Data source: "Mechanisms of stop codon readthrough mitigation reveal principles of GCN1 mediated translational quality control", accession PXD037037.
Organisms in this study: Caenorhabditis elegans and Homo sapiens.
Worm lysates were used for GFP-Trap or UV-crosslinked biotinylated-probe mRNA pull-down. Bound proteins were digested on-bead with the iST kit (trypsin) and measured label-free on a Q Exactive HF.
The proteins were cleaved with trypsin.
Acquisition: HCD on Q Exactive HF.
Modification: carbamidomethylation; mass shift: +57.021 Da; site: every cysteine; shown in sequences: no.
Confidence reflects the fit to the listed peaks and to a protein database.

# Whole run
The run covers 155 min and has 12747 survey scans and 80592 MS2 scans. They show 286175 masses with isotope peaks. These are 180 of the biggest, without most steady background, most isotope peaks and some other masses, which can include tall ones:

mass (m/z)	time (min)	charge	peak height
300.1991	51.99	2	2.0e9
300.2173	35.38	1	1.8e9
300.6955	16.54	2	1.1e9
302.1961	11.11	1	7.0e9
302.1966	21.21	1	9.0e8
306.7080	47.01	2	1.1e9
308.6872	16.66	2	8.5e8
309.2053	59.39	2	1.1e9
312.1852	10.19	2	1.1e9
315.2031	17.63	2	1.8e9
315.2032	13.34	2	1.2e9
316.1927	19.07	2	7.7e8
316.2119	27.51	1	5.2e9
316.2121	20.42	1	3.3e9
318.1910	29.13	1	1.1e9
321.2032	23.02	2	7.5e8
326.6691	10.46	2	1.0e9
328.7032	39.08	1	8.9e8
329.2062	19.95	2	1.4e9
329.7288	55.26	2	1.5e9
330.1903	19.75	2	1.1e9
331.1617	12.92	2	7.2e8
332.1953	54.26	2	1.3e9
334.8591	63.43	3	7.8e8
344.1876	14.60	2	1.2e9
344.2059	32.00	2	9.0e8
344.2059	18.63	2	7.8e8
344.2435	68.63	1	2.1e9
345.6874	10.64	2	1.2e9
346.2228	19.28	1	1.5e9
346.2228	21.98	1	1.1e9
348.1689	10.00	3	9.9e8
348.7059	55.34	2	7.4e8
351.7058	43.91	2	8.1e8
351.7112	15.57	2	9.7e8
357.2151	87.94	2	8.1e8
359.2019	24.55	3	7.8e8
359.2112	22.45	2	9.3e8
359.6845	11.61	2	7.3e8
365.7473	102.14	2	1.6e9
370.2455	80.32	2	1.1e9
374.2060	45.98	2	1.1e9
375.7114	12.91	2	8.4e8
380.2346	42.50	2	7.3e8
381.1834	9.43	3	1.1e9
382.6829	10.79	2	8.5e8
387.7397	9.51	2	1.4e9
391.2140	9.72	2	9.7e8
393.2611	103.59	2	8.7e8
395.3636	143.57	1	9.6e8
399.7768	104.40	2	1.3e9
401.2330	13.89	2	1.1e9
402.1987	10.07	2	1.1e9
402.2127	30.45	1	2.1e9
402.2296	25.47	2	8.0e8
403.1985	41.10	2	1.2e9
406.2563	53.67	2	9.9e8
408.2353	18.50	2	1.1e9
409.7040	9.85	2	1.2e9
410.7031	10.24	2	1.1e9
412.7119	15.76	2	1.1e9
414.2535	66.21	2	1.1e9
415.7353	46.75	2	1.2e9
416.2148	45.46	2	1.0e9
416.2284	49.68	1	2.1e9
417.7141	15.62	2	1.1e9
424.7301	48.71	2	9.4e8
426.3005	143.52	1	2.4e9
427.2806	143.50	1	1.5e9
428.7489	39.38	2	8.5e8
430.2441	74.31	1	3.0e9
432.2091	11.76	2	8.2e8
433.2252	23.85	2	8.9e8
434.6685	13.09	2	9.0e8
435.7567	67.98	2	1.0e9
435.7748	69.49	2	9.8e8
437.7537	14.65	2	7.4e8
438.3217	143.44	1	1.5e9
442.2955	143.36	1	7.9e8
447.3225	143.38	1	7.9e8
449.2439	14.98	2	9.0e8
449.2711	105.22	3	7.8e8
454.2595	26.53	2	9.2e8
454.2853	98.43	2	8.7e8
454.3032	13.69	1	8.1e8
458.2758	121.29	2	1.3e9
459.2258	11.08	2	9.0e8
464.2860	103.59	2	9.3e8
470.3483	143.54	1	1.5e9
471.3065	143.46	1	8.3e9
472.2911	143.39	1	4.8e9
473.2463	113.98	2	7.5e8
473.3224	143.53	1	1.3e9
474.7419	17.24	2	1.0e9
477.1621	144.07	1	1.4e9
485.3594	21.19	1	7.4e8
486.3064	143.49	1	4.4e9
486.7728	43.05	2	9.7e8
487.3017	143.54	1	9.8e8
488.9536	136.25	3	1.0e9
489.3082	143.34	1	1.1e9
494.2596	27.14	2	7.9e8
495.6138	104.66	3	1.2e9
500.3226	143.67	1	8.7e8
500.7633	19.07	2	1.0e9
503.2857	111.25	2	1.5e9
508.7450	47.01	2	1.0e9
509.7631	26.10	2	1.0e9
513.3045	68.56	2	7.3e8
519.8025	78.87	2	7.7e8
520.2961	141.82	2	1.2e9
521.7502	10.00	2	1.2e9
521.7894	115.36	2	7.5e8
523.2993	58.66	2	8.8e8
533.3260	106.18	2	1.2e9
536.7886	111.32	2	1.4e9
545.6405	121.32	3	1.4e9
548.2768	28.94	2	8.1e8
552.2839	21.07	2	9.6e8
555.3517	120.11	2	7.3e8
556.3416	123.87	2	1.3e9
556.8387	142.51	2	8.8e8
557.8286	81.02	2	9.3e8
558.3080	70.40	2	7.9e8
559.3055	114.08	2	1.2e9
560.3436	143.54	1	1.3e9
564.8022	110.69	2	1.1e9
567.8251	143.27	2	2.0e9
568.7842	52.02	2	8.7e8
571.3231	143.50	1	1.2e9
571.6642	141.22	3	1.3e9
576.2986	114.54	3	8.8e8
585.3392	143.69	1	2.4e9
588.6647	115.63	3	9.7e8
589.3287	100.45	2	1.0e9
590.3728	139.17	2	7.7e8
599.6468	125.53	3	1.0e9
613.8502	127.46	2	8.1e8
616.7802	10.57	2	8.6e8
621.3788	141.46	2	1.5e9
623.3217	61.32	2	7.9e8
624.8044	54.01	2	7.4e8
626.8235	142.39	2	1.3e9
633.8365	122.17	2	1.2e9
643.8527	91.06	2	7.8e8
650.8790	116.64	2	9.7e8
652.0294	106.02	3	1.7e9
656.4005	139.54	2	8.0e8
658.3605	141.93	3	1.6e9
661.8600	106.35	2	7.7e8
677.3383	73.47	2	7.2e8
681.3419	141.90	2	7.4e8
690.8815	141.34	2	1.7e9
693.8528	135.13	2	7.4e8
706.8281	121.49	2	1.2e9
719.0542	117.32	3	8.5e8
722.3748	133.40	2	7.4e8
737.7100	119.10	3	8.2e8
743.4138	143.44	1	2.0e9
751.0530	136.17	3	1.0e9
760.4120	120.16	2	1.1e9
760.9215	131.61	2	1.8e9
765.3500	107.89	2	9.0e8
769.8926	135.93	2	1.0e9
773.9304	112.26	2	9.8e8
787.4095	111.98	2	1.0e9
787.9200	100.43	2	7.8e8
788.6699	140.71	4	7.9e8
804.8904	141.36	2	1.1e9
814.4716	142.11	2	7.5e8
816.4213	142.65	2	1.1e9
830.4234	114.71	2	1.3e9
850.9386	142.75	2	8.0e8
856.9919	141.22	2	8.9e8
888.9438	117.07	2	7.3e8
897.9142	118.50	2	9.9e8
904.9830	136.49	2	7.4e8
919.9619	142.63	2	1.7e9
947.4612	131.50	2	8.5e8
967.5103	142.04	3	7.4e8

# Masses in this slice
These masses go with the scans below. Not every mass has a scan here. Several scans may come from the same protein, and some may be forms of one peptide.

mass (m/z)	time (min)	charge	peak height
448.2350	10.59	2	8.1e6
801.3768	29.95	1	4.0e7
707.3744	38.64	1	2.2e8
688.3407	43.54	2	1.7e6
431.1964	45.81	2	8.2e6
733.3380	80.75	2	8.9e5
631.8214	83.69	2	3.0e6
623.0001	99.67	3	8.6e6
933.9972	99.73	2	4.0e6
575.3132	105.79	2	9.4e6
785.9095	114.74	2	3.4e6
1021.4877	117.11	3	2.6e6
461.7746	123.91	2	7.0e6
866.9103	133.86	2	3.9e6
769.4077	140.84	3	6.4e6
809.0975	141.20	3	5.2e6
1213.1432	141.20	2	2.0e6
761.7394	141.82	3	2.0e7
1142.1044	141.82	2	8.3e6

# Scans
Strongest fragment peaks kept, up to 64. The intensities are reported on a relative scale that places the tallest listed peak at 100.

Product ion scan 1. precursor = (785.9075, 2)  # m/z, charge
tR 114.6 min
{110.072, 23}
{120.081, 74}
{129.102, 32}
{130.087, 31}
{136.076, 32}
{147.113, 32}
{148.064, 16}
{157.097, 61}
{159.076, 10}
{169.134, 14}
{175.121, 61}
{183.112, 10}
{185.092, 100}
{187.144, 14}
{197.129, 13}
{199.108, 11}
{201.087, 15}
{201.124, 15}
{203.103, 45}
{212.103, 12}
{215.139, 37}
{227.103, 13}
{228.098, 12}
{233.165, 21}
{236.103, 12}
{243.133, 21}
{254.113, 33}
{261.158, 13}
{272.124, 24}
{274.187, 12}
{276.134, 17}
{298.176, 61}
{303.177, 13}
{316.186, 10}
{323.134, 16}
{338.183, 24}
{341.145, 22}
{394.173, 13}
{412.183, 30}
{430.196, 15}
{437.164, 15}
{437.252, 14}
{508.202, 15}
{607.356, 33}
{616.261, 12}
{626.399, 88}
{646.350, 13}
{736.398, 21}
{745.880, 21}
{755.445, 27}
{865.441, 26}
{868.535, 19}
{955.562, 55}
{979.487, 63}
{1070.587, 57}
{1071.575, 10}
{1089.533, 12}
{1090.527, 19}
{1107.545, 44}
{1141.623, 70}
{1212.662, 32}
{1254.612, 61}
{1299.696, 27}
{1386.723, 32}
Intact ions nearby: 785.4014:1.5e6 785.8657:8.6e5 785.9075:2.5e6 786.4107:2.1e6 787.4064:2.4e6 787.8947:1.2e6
Peak annotations: y1 +R = 175.121; y2 +Q = 303.177; y5 +PLL = 626.399; y6 +E = 755.445; y7 +L = 868.535; y8 +S = 955.562; y9 +D = 1070.587; y10 +A = 1141.623; y11 +A = 1212.662; y12 +S = 1299.696; y13 +S = 1386.723; b2 +SP = 185.092; b3 +S = 272.124; b5 +SA = 430.196; b7 +AD = 616.261; b3-H2O = 254.113; b4-H2O = 341.145; b5-H2O = 412.183; a2 = 157.097; int SA = 159.076; int SL-H2O = 183.112; int EP-CO = 199.108; int SL = 201.124; int LE-CO = 215.139; int EP = 227.103; int LE = 243.133
Sequence: SPSSAADSLEPLLQR
Posterior probability: 0.99

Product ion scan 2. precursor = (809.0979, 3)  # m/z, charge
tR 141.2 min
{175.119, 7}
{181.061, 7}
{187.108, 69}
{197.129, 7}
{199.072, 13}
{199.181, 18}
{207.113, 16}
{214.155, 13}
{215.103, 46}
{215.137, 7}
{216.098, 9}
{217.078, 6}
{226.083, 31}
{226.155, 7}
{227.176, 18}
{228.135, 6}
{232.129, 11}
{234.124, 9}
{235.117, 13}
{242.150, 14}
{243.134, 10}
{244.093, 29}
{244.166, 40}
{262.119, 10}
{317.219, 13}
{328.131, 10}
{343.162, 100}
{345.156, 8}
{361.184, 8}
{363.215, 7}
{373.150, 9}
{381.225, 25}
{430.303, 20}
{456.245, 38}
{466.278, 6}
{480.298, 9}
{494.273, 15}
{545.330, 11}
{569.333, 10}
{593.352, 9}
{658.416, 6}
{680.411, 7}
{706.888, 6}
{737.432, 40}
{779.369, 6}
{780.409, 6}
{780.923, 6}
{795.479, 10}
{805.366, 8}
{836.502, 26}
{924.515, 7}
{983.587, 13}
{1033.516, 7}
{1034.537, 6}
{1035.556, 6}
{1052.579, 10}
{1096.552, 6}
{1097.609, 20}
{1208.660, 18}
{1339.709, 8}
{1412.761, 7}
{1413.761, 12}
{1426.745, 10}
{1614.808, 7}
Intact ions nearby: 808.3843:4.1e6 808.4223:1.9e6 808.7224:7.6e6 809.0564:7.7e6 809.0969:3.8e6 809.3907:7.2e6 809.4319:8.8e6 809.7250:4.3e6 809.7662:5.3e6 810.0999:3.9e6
Peak annotations: y2 +PK = 244.166; y3 +H = 381.225; y4 +V = 480.298; y6 +SI = 680.411; y7 +G = 737.432; y8 +V = 836.502; y10 +NF = 1097.609; y12 +NQ = 1339.709; y13 +S = 1426.745; y15 +ST = 1614.808; b2 +DV = 215.103; b3 +Q = 343.162; b4 +I = 456.245; b5 +I = 569.333; y2-H2O = 226.155; y3-H2O = 363.215; a2 = 187.108; int II-CO = 199.181; int QI-CO = 214.155; int II = 227.176; int VQ = 228.135; int NF-CO = 234.124; int HP = 235.117; int QI = 242.150; int LE = 243.134; int NF = 262.119
Sequence: DVQIILESTSNQNFVGSIVHPK
Posterior probability: 0.99
Looks chimeric with: ENFSDTGNFGFGVQEHIDLGIK, charge 3, m/z 808.72; its peaks: b2 = 244.093; y3 = 317.219; y4 = 430.303; y5 = 545.330; y6 = 658.416; y7 = 795.479; y8 = 924.515; y9 = 1052.579; y11 = 1208.660; y13 = 1412.761

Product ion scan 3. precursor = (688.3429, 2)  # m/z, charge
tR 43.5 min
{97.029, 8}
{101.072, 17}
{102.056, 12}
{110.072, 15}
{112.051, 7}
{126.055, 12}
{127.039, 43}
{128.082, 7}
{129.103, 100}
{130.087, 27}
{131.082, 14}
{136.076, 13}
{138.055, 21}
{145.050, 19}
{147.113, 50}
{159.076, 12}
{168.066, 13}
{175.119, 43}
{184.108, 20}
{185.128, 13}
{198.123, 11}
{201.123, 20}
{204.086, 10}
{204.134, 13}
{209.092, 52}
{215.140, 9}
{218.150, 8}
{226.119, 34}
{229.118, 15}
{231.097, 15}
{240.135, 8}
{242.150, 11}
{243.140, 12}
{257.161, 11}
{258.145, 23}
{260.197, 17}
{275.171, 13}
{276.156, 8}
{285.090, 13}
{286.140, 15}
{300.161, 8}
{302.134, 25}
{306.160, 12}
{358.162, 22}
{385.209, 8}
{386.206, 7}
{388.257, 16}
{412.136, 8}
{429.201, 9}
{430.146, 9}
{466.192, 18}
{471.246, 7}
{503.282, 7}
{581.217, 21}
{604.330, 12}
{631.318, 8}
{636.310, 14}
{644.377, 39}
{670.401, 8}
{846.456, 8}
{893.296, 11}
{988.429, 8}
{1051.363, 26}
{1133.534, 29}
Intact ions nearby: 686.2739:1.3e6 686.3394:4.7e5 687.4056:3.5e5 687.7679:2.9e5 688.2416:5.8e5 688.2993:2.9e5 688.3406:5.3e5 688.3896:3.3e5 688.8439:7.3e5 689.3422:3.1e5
Peak annotations: y1 +K = 147.113; y2 +Q = 275.171; y3 +L = 388.257; y4 +D = 503.282; y5 +T = 604.330; y7 +LE = 846.456; y10 +GDD = 1133.534; y11++ +K = 631.318; b9 = 988.429; y1-H2O = 129.103; y1-NH3 = 130.087; y2-H2O = 257.161; y2-NH3 = 258.145; b2-NH3 = 226.119; int DLE = 358.162; imm(Q) = 101.072; imm(E) = 102.056
Sequence: NKGDDLETDLQK
Posterior probability: 0.99

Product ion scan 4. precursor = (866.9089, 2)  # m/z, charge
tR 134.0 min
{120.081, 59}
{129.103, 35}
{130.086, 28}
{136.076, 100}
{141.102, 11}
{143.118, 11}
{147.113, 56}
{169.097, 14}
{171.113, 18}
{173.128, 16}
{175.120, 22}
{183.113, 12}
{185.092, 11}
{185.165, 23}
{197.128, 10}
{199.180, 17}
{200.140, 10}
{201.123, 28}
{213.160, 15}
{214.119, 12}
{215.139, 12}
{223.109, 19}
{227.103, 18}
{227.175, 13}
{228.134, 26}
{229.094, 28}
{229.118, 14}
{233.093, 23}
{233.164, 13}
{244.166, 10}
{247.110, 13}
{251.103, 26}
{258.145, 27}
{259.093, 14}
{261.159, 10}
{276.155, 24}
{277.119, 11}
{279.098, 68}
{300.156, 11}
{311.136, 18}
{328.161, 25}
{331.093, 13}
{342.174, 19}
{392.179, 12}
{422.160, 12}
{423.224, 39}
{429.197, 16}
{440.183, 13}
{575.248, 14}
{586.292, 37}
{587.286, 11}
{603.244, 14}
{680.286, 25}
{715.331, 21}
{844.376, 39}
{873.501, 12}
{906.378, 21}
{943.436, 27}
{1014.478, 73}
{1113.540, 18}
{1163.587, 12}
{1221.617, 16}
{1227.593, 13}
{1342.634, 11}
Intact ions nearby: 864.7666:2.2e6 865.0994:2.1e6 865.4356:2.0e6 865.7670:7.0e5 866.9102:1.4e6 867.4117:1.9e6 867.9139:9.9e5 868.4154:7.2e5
Peak annotations: y1 +K = 147.113; y2 +E = 276.155; y3 +F = 423.224; y4 +Y = 586.292; y5 +E = 715.331; y6 +E = 844.376; y7 +V = 943.436; y8 +A = 1014.478; y9 +V = 1113.540; y10 +N = 1227.593; b2 +YD = 279.098; b3 +I = 392.179; y1-H2O = 129.103; y1-NH3 = 130.086; y2-H2O = 258.145; b5-NH3 = 603.244; a2 = 251.103; int VA-CO = 143.118; int VA = 171.113; int IN-CO = 200.140; int DI-CO = 201.123; int NV = 214.119; int IN = 228.134; int NN = 229.094; int DI = 229.118; int EE = 259.093; int FE = 277.119; int AVE = 300.156; int NNV = 328.161; int AVEE = 429.197; int EYF = 440.183; imm(F) = 120.081; imm(Y) = 136.076
Sequence: YDINNVAVEEYFEK
Posterior probability: 0.99

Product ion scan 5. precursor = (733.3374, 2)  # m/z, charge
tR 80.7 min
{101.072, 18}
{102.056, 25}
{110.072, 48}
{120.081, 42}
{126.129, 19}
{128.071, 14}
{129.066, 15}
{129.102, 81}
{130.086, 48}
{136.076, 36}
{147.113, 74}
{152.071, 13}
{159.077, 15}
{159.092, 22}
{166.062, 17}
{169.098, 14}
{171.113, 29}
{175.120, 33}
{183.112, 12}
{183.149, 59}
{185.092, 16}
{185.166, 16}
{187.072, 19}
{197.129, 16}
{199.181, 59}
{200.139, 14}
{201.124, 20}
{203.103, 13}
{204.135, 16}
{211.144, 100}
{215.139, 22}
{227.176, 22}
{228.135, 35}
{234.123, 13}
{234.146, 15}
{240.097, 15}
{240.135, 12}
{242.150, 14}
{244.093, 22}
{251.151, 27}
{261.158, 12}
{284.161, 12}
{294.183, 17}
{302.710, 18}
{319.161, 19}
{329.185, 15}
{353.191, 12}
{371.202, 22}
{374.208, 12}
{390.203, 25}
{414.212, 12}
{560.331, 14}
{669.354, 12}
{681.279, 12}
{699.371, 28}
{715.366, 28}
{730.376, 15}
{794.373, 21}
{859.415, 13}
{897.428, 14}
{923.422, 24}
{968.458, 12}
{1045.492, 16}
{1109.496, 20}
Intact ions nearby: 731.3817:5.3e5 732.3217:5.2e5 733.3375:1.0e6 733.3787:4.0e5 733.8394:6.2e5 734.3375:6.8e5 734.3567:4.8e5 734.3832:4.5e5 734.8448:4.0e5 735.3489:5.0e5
Peak annotations: y1 +K = 147.113; y2 +G = 204.135; y3 +D = 319.161; y7 = 794.373; y8 +E = 923.422; y9 +W = 1109.496; b2 +IG = 171.113; b3 +G = 228.135; y1-H2O = 129.102; y1-NH3 = 130.086; y7-CH4SO = 730.376; y8-CH4SO = 859.415; y9-CH4SO = 1045.492; a3 = 200.139; int GGE = 244.093; imm(E) = 102.056; imm(W) = 159.092
Sequence: IGGEWELM(+15.99)NTDGK
Posterior probability: 0.99

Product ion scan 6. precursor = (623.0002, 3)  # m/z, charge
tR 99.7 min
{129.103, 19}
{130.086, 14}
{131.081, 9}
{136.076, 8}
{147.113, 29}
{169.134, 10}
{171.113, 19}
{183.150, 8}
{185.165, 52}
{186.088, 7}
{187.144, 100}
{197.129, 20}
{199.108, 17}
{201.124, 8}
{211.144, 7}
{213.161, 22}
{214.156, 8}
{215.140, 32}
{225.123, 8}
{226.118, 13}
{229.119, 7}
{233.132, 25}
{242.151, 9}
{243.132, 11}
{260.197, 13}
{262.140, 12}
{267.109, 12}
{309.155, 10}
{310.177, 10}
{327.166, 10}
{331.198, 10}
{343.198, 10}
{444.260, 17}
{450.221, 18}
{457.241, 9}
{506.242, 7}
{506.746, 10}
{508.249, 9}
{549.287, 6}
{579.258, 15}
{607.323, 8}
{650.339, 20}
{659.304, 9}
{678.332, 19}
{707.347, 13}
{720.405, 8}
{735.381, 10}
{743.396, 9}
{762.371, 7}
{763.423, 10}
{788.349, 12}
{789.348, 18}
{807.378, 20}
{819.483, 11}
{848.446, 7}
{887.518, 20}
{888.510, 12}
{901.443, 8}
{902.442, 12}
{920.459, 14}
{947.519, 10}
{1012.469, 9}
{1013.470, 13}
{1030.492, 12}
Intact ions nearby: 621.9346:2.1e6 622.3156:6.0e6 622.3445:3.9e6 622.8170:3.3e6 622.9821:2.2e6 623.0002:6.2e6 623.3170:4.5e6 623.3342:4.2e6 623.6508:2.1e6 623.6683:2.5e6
Peak annotations: y1 +K = 147.113; y2 +D = 262.140; y4 +ST = 450.221; y5 +E = 579.258; y6 +V = 678.332; y7 +E = 807.378; y8 +L = 920.459; y12++ = 707.347; b2 +LV = 213.161; b6 = 720.405; y1-H2O = 129.103; y1-NH3 = 130.086; y8-H2O = 902.442; y13-H2O++ = 762.371; a2 = 185.165; int LQHE = 508.249
Sequence: LVLQHEVQLEVESTDK
Posterior probability: 0.99

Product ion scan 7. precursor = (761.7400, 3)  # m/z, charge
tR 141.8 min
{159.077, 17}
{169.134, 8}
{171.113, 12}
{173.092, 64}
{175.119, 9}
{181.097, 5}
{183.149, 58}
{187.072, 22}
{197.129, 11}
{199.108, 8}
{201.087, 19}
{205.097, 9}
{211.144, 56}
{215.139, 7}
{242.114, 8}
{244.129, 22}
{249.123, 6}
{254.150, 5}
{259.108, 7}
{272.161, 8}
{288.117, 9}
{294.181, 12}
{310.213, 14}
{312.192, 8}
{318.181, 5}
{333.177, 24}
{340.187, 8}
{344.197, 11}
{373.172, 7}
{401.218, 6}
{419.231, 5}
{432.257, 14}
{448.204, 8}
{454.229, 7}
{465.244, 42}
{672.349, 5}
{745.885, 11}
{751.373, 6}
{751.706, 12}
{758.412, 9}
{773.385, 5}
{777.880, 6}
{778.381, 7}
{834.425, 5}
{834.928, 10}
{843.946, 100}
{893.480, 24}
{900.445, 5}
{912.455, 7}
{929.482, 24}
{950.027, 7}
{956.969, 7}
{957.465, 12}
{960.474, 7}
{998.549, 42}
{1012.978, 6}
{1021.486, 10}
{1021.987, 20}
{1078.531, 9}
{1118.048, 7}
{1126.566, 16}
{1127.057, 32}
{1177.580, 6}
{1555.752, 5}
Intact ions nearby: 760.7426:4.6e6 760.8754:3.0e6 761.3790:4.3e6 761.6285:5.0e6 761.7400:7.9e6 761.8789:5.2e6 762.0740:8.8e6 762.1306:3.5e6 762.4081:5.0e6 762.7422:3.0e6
Peak annotations: y1 +R = 175.119; y4 +SVA = 432.257; y8 = 929.482; y8++ = 465.244; y12++ = 672.349; y13++ +F = 745.885; y15++ +PV = 843.946; y16++ +V = 893.480; y17++ +I = 950.027; y18++ +P = 998.549; b2 +DA = 187.072; b3 +T = 288.117; y8-NH3 = 912.455; a2 = 159.077; int TPI-H2O = 294.181; int PIV = 310.213; int TPI = 312.192; int PVF = 344.197
Sequence: DATPIVPVFISVDPERDSVAR
Posterior probability: 0.99
Looks chimeric with: TAAEFGLTPIENMLSHQLERNEIDGEK, charge 4, m/z 761.38; its peaks: b2 = 173.092; b3 = 244.129; y3 = 333.177; b4 = 373.172; y4 = 448.204; y8 = 960.474

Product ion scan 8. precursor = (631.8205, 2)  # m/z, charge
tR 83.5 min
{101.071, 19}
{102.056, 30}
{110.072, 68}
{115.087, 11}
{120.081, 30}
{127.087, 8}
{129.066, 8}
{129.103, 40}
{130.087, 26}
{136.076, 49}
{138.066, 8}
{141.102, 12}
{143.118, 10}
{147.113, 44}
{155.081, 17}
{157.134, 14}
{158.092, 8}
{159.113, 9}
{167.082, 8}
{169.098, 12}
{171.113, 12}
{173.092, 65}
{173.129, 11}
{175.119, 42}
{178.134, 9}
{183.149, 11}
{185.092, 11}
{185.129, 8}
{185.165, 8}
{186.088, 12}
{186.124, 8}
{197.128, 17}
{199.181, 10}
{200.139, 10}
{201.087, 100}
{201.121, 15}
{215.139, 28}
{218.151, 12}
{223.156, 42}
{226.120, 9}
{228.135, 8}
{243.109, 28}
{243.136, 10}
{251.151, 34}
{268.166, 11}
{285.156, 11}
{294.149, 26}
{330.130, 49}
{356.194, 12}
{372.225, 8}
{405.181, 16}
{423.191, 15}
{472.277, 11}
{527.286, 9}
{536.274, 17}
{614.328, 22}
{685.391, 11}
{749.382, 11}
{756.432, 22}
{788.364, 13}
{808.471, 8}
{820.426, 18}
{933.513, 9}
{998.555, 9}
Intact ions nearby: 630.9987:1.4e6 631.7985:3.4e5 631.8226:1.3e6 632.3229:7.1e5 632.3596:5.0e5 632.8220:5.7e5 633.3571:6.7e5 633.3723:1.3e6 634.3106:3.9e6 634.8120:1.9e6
Peak annotations: y1 +K = 147.113; y2 +M(+15.99) = 294.149; y3 +E = 423.191; y4 +I = 536.274; y6 +NV = 749.382; y7 +A = 820.426; y8 +I = 933.513; b2 +AE = 201.087; b3 +E = 330.130; y1-H2O = 129.103; y1-NH3 = 130.087; y3-H2O = 405.181; y4-CH4SO = 472.277; y6-CH4SO = 685.391; y7-CH4SO = 756.432; y9-CH4SO = 998.555; a2 = 173.092; int ANV = 285.156; imm(E) = 102.056
Sequence: AEEIANVIEM(+15.99)K
Posterior probability: 0.99

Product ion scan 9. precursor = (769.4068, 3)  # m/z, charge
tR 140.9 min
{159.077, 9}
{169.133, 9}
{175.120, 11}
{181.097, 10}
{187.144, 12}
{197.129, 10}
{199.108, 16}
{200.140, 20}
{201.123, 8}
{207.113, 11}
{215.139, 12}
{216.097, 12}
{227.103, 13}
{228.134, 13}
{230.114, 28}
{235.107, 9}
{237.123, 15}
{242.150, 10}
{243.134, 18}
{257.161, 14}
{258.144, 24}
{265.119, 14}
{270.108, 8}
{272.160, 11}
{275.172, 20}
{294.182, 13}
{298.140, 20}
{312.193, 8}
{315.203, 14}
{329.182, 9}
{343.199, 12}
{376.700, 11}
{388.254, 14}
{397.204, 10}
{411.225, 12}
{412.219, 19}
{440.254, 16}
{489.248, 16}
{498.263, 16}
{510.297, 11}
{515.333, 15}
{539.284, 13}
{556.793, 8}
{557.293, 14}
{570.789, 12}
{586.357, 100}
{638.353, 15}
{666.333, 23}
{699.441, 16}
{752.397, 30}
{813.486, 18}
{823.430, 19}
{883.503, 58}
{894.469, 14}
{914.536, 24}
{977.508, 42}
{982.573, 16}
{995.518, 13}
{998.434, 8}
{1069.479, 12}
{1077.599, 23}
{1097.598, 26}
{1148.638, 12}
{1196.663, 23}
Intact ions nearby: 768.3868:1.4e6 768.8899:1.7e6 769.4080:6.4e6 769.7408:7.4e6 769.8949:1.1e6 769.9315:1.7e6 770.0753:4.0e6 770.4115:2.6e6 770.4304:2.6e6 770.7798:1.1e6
Peak annotations: y2 +QK = 275.172; y3 +I = 388.254; y5 +PT = 586.357; y6 +L = 699.441; y7 +N = 813.486; y8 +T = 914.536; y9 +Y = 1077.599; y10 +A = 1148.638; b2 +VP = 197.129; b4 +EA = 397.204; b5 +I = 510.297; b6 +Q = 638.353; b7 +N = 752.397; b8 +A = 823.430; b9 +A = 894.469; b10 +T = 995.518; y2-H2O = 257.161; y2-NH3 = 258.144; b10-H2O = 977.508; a2 = 169.133; int LPT-H2O = 294.182; int PEA = 298.140; int LPT = 312.193; int TNL = 329.182; int PEAI = 411.225; int PTIQ = 440.254; int PEAIQ = 539.284
Sequence: VPEAIQNAATYAYTNLPTIQK
Posterior probability: 0.95
Looks chimeric with: TGAIVDVPVGDGLLGR, charge 2, m/z 769.93; its peaks: b2 = 159.077; y1 = 175.120; b3 = 230.114; b4 = 343.199; y5 = 515.333; b6 = 557.293; y9 = 883.503; y10 = 982.573; y11 = 1097.598; y12 = 1196.663

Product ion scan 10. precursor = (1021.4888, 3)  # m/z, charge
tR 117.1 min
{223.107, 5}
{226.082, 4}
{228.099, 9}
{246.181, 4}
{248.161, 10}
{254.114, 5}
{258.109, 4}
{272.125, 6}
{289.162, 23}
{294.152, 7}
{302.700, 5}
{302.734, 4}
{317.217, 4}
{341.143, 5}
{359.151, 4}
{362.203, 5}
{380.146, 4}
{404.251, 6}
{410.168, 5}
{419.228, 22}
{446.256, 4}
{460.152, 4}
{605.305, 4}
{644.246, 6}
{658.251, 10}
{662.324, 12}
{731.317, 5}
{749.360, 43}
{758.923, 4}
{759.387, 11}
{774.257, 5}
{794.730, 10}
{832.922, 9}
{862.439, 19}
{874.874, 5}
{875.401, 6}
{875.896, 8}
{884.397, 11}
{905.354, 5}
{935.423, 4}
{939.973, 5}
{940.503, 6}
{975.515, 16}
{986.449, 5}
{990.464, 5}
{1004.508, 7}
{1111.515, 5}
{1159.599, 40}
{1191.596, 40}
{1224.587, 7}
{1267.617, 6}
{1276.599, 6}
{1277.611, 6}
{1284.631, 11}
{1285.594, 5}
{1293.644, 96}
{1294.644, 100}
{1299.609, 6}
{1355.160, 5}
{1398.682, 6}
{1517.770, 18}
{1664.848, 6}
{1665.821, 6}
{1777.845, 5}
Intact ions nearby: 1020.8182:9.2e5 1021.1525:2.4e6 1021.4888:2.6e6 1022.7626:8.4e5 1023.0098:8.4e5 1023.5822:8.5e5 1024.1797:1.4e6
Peak annotations: none
Sequence: no reliable match

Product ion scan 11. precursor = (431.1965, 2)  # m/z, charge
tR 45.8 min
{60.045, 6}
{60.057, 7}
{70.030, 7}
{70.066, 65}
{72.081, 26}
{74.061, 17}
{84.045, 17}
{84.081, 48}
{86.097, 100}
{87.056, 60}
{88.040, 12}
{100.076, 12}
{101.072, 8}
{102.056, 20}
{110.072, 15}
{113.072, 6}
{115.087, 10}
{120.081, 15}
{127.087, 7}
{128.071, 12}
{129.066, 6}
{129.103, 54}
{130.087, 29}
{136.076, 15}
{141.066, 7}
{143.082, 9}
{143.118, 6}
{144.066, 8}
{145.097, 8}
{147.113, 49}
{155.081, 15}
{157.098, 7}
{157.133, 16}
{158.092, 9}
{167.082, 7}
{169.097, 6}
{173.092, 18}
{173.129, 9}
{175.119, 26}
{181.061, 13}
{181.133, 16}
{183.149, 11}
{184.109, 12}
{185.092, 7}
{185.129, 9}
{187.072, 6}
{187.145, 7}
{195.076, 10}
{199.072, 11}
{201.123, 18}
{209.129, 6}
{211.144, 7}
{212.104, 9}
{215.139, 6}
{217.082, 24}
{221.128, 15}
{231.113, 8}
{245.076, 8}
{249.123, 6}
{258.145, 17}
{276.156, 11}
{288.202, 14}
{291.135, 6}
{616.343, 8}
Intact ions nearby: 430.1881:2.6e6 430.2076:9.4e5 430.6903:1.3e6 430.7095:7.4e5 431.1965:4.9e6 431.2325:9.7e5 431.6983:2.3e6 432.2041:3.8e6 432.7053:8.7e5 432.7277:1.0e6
Peak annotations: none
Sequence: unidentified

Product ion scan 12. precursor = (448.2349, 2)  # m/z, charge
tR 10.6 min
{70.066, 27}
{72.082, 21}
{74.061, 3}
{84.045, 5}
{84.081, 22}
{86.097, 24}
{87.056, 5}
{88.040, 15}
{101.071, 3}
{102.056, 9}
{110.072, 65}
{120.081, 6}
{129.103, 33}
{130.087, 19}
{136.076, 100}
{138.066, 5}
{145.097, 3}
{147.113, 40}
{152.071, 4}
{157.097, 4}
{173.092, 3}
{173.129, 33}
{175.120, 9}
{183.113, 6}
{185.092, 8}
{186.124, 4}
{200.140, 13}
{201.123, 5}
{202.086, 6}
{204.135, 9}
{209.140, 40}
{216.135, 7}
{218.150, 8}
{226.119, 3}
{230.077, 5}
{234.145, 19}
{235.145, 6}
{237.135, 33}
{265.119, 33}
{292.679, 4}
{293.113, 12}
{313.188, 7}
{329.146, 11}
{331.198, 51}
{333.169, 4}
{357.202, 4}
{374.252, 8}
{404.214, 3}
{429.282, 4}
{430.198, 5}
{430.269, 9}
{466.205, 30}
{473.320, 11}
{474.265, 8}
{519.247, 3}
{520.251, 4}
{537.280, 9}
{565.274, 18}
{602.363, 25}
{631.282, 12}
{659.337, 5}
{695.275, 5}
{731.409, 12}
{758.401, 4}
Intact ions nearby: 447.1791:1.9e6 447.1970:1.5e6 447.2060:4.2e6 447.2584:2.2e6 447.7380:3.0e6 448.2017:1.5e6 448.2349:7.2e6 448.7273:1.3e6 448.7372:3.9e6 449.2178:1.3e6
Peak annotations: y1 +K = 147.113; y2 +S = 234.145; y3 +P = 331.198; y4 +V = 430.269; y6 +ND = 659.337; y7 +V = 758.401; b2 +HV = 237.135; b4 +ND = 466.205; b5 +V = 565.274; y1-H2O = 129.103; y1-NH3 = 130.087; y2-H2O = 216.135; y3-H2O = 313.188; b3-H2O = 333.169; a2 = 209.140; a5 = 537.280; int PS-CO = 157.097; int PS = 185.092; int ND = 230.077; int VND = 329.146; imm(P) = 70.066; imm(V) = 72.082; imm(K-NH3) = 84.081; imm(N) = 87.056; imm(D) = 88.040; imm(H) = 110.072
Sequence: HVNDVPSK
Posterior probability: 0.99

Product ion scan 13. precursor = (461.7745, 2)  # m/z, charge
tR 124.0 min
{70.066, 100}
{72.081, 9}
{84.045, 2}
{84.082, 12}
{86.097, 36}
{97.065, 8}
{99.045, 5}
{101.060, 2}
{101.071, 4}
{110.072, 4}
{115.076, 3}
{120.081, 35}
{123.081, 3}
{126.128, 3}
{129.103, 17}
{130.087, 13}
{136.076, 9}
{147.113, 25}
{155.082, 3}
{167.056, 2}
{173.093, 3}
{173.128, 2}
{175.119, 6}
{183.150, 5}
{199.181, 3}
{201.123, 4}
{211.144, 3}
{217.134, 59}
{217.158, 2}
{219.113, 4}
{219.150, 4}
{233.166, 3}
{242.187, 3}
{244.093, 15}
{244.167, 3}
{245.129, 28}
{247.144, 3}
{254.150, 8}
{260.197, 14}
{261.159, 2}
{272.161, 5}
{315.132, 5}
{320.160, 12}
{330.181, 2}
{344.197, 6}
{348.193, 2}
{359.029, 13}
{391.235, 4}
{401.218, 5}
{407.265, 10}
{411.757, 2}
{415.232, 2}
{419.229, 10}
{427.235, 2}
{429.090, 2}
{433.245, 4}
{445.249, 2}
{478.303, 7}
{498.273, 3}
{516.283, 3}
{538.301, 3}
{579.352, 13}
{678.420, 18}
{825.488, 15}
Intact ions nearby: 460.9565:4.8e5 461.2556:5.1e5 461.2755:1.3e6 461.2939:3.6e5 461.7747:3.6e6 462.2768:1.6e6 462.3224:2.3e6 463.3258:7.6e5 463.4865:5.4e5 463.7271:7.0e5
Peak annotations: y1 +K = 147.113; y2 +L = 260.197; y3 +F = 407.265; y4 +A = 478.303; y5 +T = 579.352; y6 +V = 678.420; y7 +F = 825.488; b2 +PF = 245.129; b3 +V = 344.197; b4 +T = 445.249; b5 +A = 516.283; y1-H2O = 129.103; y1-NH3 = 130.087; y2-H2O = 242.187; b4-H2O = 427.235; b5-H2O = 498.273; a2 = 217.134; int TA-H2O = 155.082; int TA = 173.093; int VT-CO = 173.128; int VT = 201.123; int AF = 219.113; int FV-CO = 219.150; int FL-CO = 233.166; int FV = 247.144; int VTA-H2O = 254.150; int FL = 261.159; int VTA = 272.161; int TAF = 320.160; int FVT-H2O = 330.181; int FVT = 348.193; int FVTA = 419.229; int TAFL = 433.245; imm(P) = 70.066; imm(V) = 72.081; imm(K-NH3) = 84.082; imm(L/I) = 86.097; imm(F) = 120.081
Sequence: PFVTAFLK
Posterior probability: 0.99

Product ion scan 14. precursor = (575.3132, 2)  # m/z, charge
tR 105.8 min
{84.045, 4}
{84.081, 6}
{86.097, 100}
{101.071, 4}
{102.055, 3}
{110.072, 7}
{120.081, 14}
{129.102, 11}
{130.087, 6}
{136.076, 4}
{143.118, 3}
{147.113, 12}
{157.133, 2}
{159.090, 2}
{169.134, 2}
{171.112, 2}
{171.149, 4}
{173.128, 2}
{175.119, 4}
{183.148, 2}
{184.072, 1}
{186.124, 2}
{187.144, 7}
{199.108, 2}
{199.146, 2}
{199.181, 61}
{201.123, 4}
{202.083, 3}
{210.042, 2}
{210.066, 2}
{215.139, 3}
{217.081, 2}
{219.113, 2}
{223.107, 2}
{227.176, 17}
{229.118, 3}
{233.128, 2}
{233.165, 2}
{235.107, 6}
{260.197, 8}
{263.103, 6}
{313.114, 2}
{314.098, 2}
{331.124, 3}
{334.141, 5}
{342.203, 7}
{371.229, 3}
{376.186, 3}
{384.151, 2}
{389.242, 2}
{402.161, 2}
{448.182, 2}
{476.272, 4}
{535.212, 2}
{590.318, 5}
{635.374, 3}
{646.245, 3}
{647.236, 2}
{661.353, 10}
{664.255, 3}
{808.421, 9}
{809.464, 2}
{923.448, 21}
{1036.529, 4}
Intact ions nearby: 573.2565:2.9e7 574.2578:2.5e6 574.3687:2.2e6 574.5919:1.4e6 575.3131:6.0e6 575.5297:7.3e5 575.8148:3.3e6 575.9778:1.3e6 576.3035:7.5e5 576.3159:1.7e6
Peak annotations: y1 +K = 147.113; y2 +I = 260.197; y3 +E = 389.242; y4 +S = 476.272; y5 +N = 590.318; y6 +A = 661.353; y7 +F = 808.421; y8 +D = 923.448; y9 +L = 1036.529; b2 +LL = 227.176; b3 +D = 342.203; y1-H2O = 129.102; y1-NH3 = 130.087; y3-H2O = 371.229; a2 = 199.181; int NS-H2O = 184.072; int LD-CO = 201.123; int NS = 202.083; int SE = 217.081; int FA = 219.113; int LD = 229.118; int DF-CO = 235.107; int DF = 263.103; int NSE-H2O = 313.114; int NSE = 331.124; int DFA = 334.141; int LDF = 376.186; int ANSE = 402.161; int DFAN = 448.182; imm(E-H2O) = 84.045; imm(K-NH3) = 84.081; imm(L/I) = 86.097; imm(E) = 102.055; imm(F) = 120.081
Sequence: LLDFANSEIK
Posterior probability: 0.99

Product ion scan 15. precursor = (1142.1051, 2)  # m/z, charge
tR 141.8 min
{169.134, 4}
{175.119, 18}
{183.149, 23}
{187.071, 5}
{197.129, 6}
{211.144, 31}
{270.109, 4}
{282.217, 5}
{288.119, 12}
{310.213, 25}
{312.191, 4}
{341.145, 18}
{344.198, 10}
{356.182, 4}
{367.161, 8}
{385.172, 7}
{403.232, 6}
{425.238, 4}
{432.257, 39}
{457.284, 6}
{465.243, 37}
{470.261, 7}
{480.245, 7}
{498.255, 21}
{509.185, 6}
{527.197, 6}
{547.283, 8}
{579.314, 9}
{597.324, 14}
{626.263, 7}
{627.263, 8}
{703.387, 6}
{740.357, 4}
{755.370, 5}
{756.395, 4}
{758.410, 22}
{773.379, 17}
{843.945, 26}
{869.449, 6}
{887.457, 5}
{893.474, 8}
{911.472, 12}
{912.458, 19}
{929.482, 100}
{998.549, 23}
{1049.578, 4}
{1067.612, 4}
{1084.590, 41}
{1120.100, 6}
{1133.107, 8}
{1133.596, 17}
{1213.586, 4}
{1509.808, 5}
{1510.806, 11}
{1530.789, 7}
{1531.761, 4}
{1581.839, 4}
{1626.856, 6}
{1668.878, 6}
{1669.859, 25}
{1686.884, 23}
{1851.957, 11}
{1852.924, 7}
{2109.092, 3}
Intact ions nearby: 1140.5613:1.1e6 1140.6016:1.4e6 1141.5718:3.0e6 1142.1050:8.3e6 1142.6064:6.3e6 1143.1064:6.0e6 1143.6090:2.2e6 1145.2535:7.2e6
Same neutral mass as scan 7, at another charge and at about the same time. The peaks in common include that scan's b2, b3, y1, y4, y8, y15++, y16++ and y18++.
Peak annotations: y1 +R = 175.119; y4 +SVA = 432.257; y5 +D = 547.283; y6 +R = 703.387; y8 +PE = 929.482; y15 = 1686.884; y15++ = 843.945; y16++ +V = 893.474; y18++ +PI = 998.549; y20++ +AT = 1084.590; b2 +DA = 187.071; b3 +T = 288.119; b4 +P = 385.172; b5 +I = 498.255; b6 +V = 597.324; b17 = 1851.957; b20 +SVA = 2109.092; y8-H2O = 911.472; y8-NH3 = 912.458; y11-NH3 = 1213.586; y15-H2O = 1668.878; y15-NH3 = 1669.859; b3-H2O = 270.109; b4-H2O = 367.161; b5-H2O = 480.245; b6-H2O = 579.314; a5 = 470.261; p-H2O++ = 1133.107; p-NH3++ = 1133.596; int VP-CO = 169.134; int PI-CO = 183.149; int VP = 197.129; int PI = 211.144; int PIV = 310.213; int TPI = 312.191; int PVF = 344.198; int PVFI = 457.284
Sequence: DATPIVPVFISVDPERDSVAR
Posterior probability: 0.99

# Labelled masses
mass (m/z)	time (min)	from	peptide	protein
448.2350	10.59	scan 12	HVNDVPSK	pgap-1
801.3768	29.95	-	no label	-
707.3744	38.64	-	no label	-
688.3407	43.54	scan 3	NKGDDLETDLQK	sco-1
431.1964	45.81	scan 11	no label	-
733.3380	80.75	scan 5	IGGEWELM(+15.99)NTDGK	sco-1
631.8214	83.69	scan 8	AEEIANVIEM(+15.99)K	sco-1
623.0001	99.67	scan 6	LVLQHEVQLEVESTDK	tsn-1
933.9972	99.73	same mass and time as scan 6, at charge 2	LVLQHEVQLEVESTDK	tsn-1
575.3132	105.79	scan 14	LLDFANSEIK	epi-1
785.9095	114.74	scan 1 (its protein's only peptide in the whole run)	SPSSAADSLEPLLQR	uda-1 (rests on one peptide)
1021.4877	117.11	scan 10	no label	-
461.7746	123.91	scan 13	PFVTAFLK	imp-2
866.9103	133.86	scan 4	YDINNVAVEEYFEK	grd-14
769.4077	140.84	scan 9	VPEAIQNAATYAYTNLPTIQK	imp-2
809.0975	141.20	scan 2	DVQIILESTSNQNFVGSIVHPK	tsn-1
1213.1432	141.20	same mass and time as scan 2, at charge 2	DVQIILESTSNQNFVGSIVHPK	tsn-1
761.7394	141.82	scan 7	DATPIVPVFISVDPERDSVAR	sco-1
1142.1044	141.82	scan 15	DATPIVPVFISVDPERDSVAR	sco-1

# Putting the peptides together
- Scans 2 and 6: 2 peptides of Staphylococcal nuclease domain-containing protein 1 (tsn-1, Q19328). These scans cover residues 260-281 and 589-604 of its 914 residues.
- Scans 3, 5, 7, 8 and 15: 4 peptides of Thioredoxin domain-containing protein (sco-1, Q17557). These scans cover residues 34-45, 137-149, 193-213 and 286-296 of its 312 residues.
- Scans 9 and 13: 2 peptides of Intramembrane protease 2 (imp-2, P49049). These scans cover residues 146-166 and 191-198 of its 468 residues.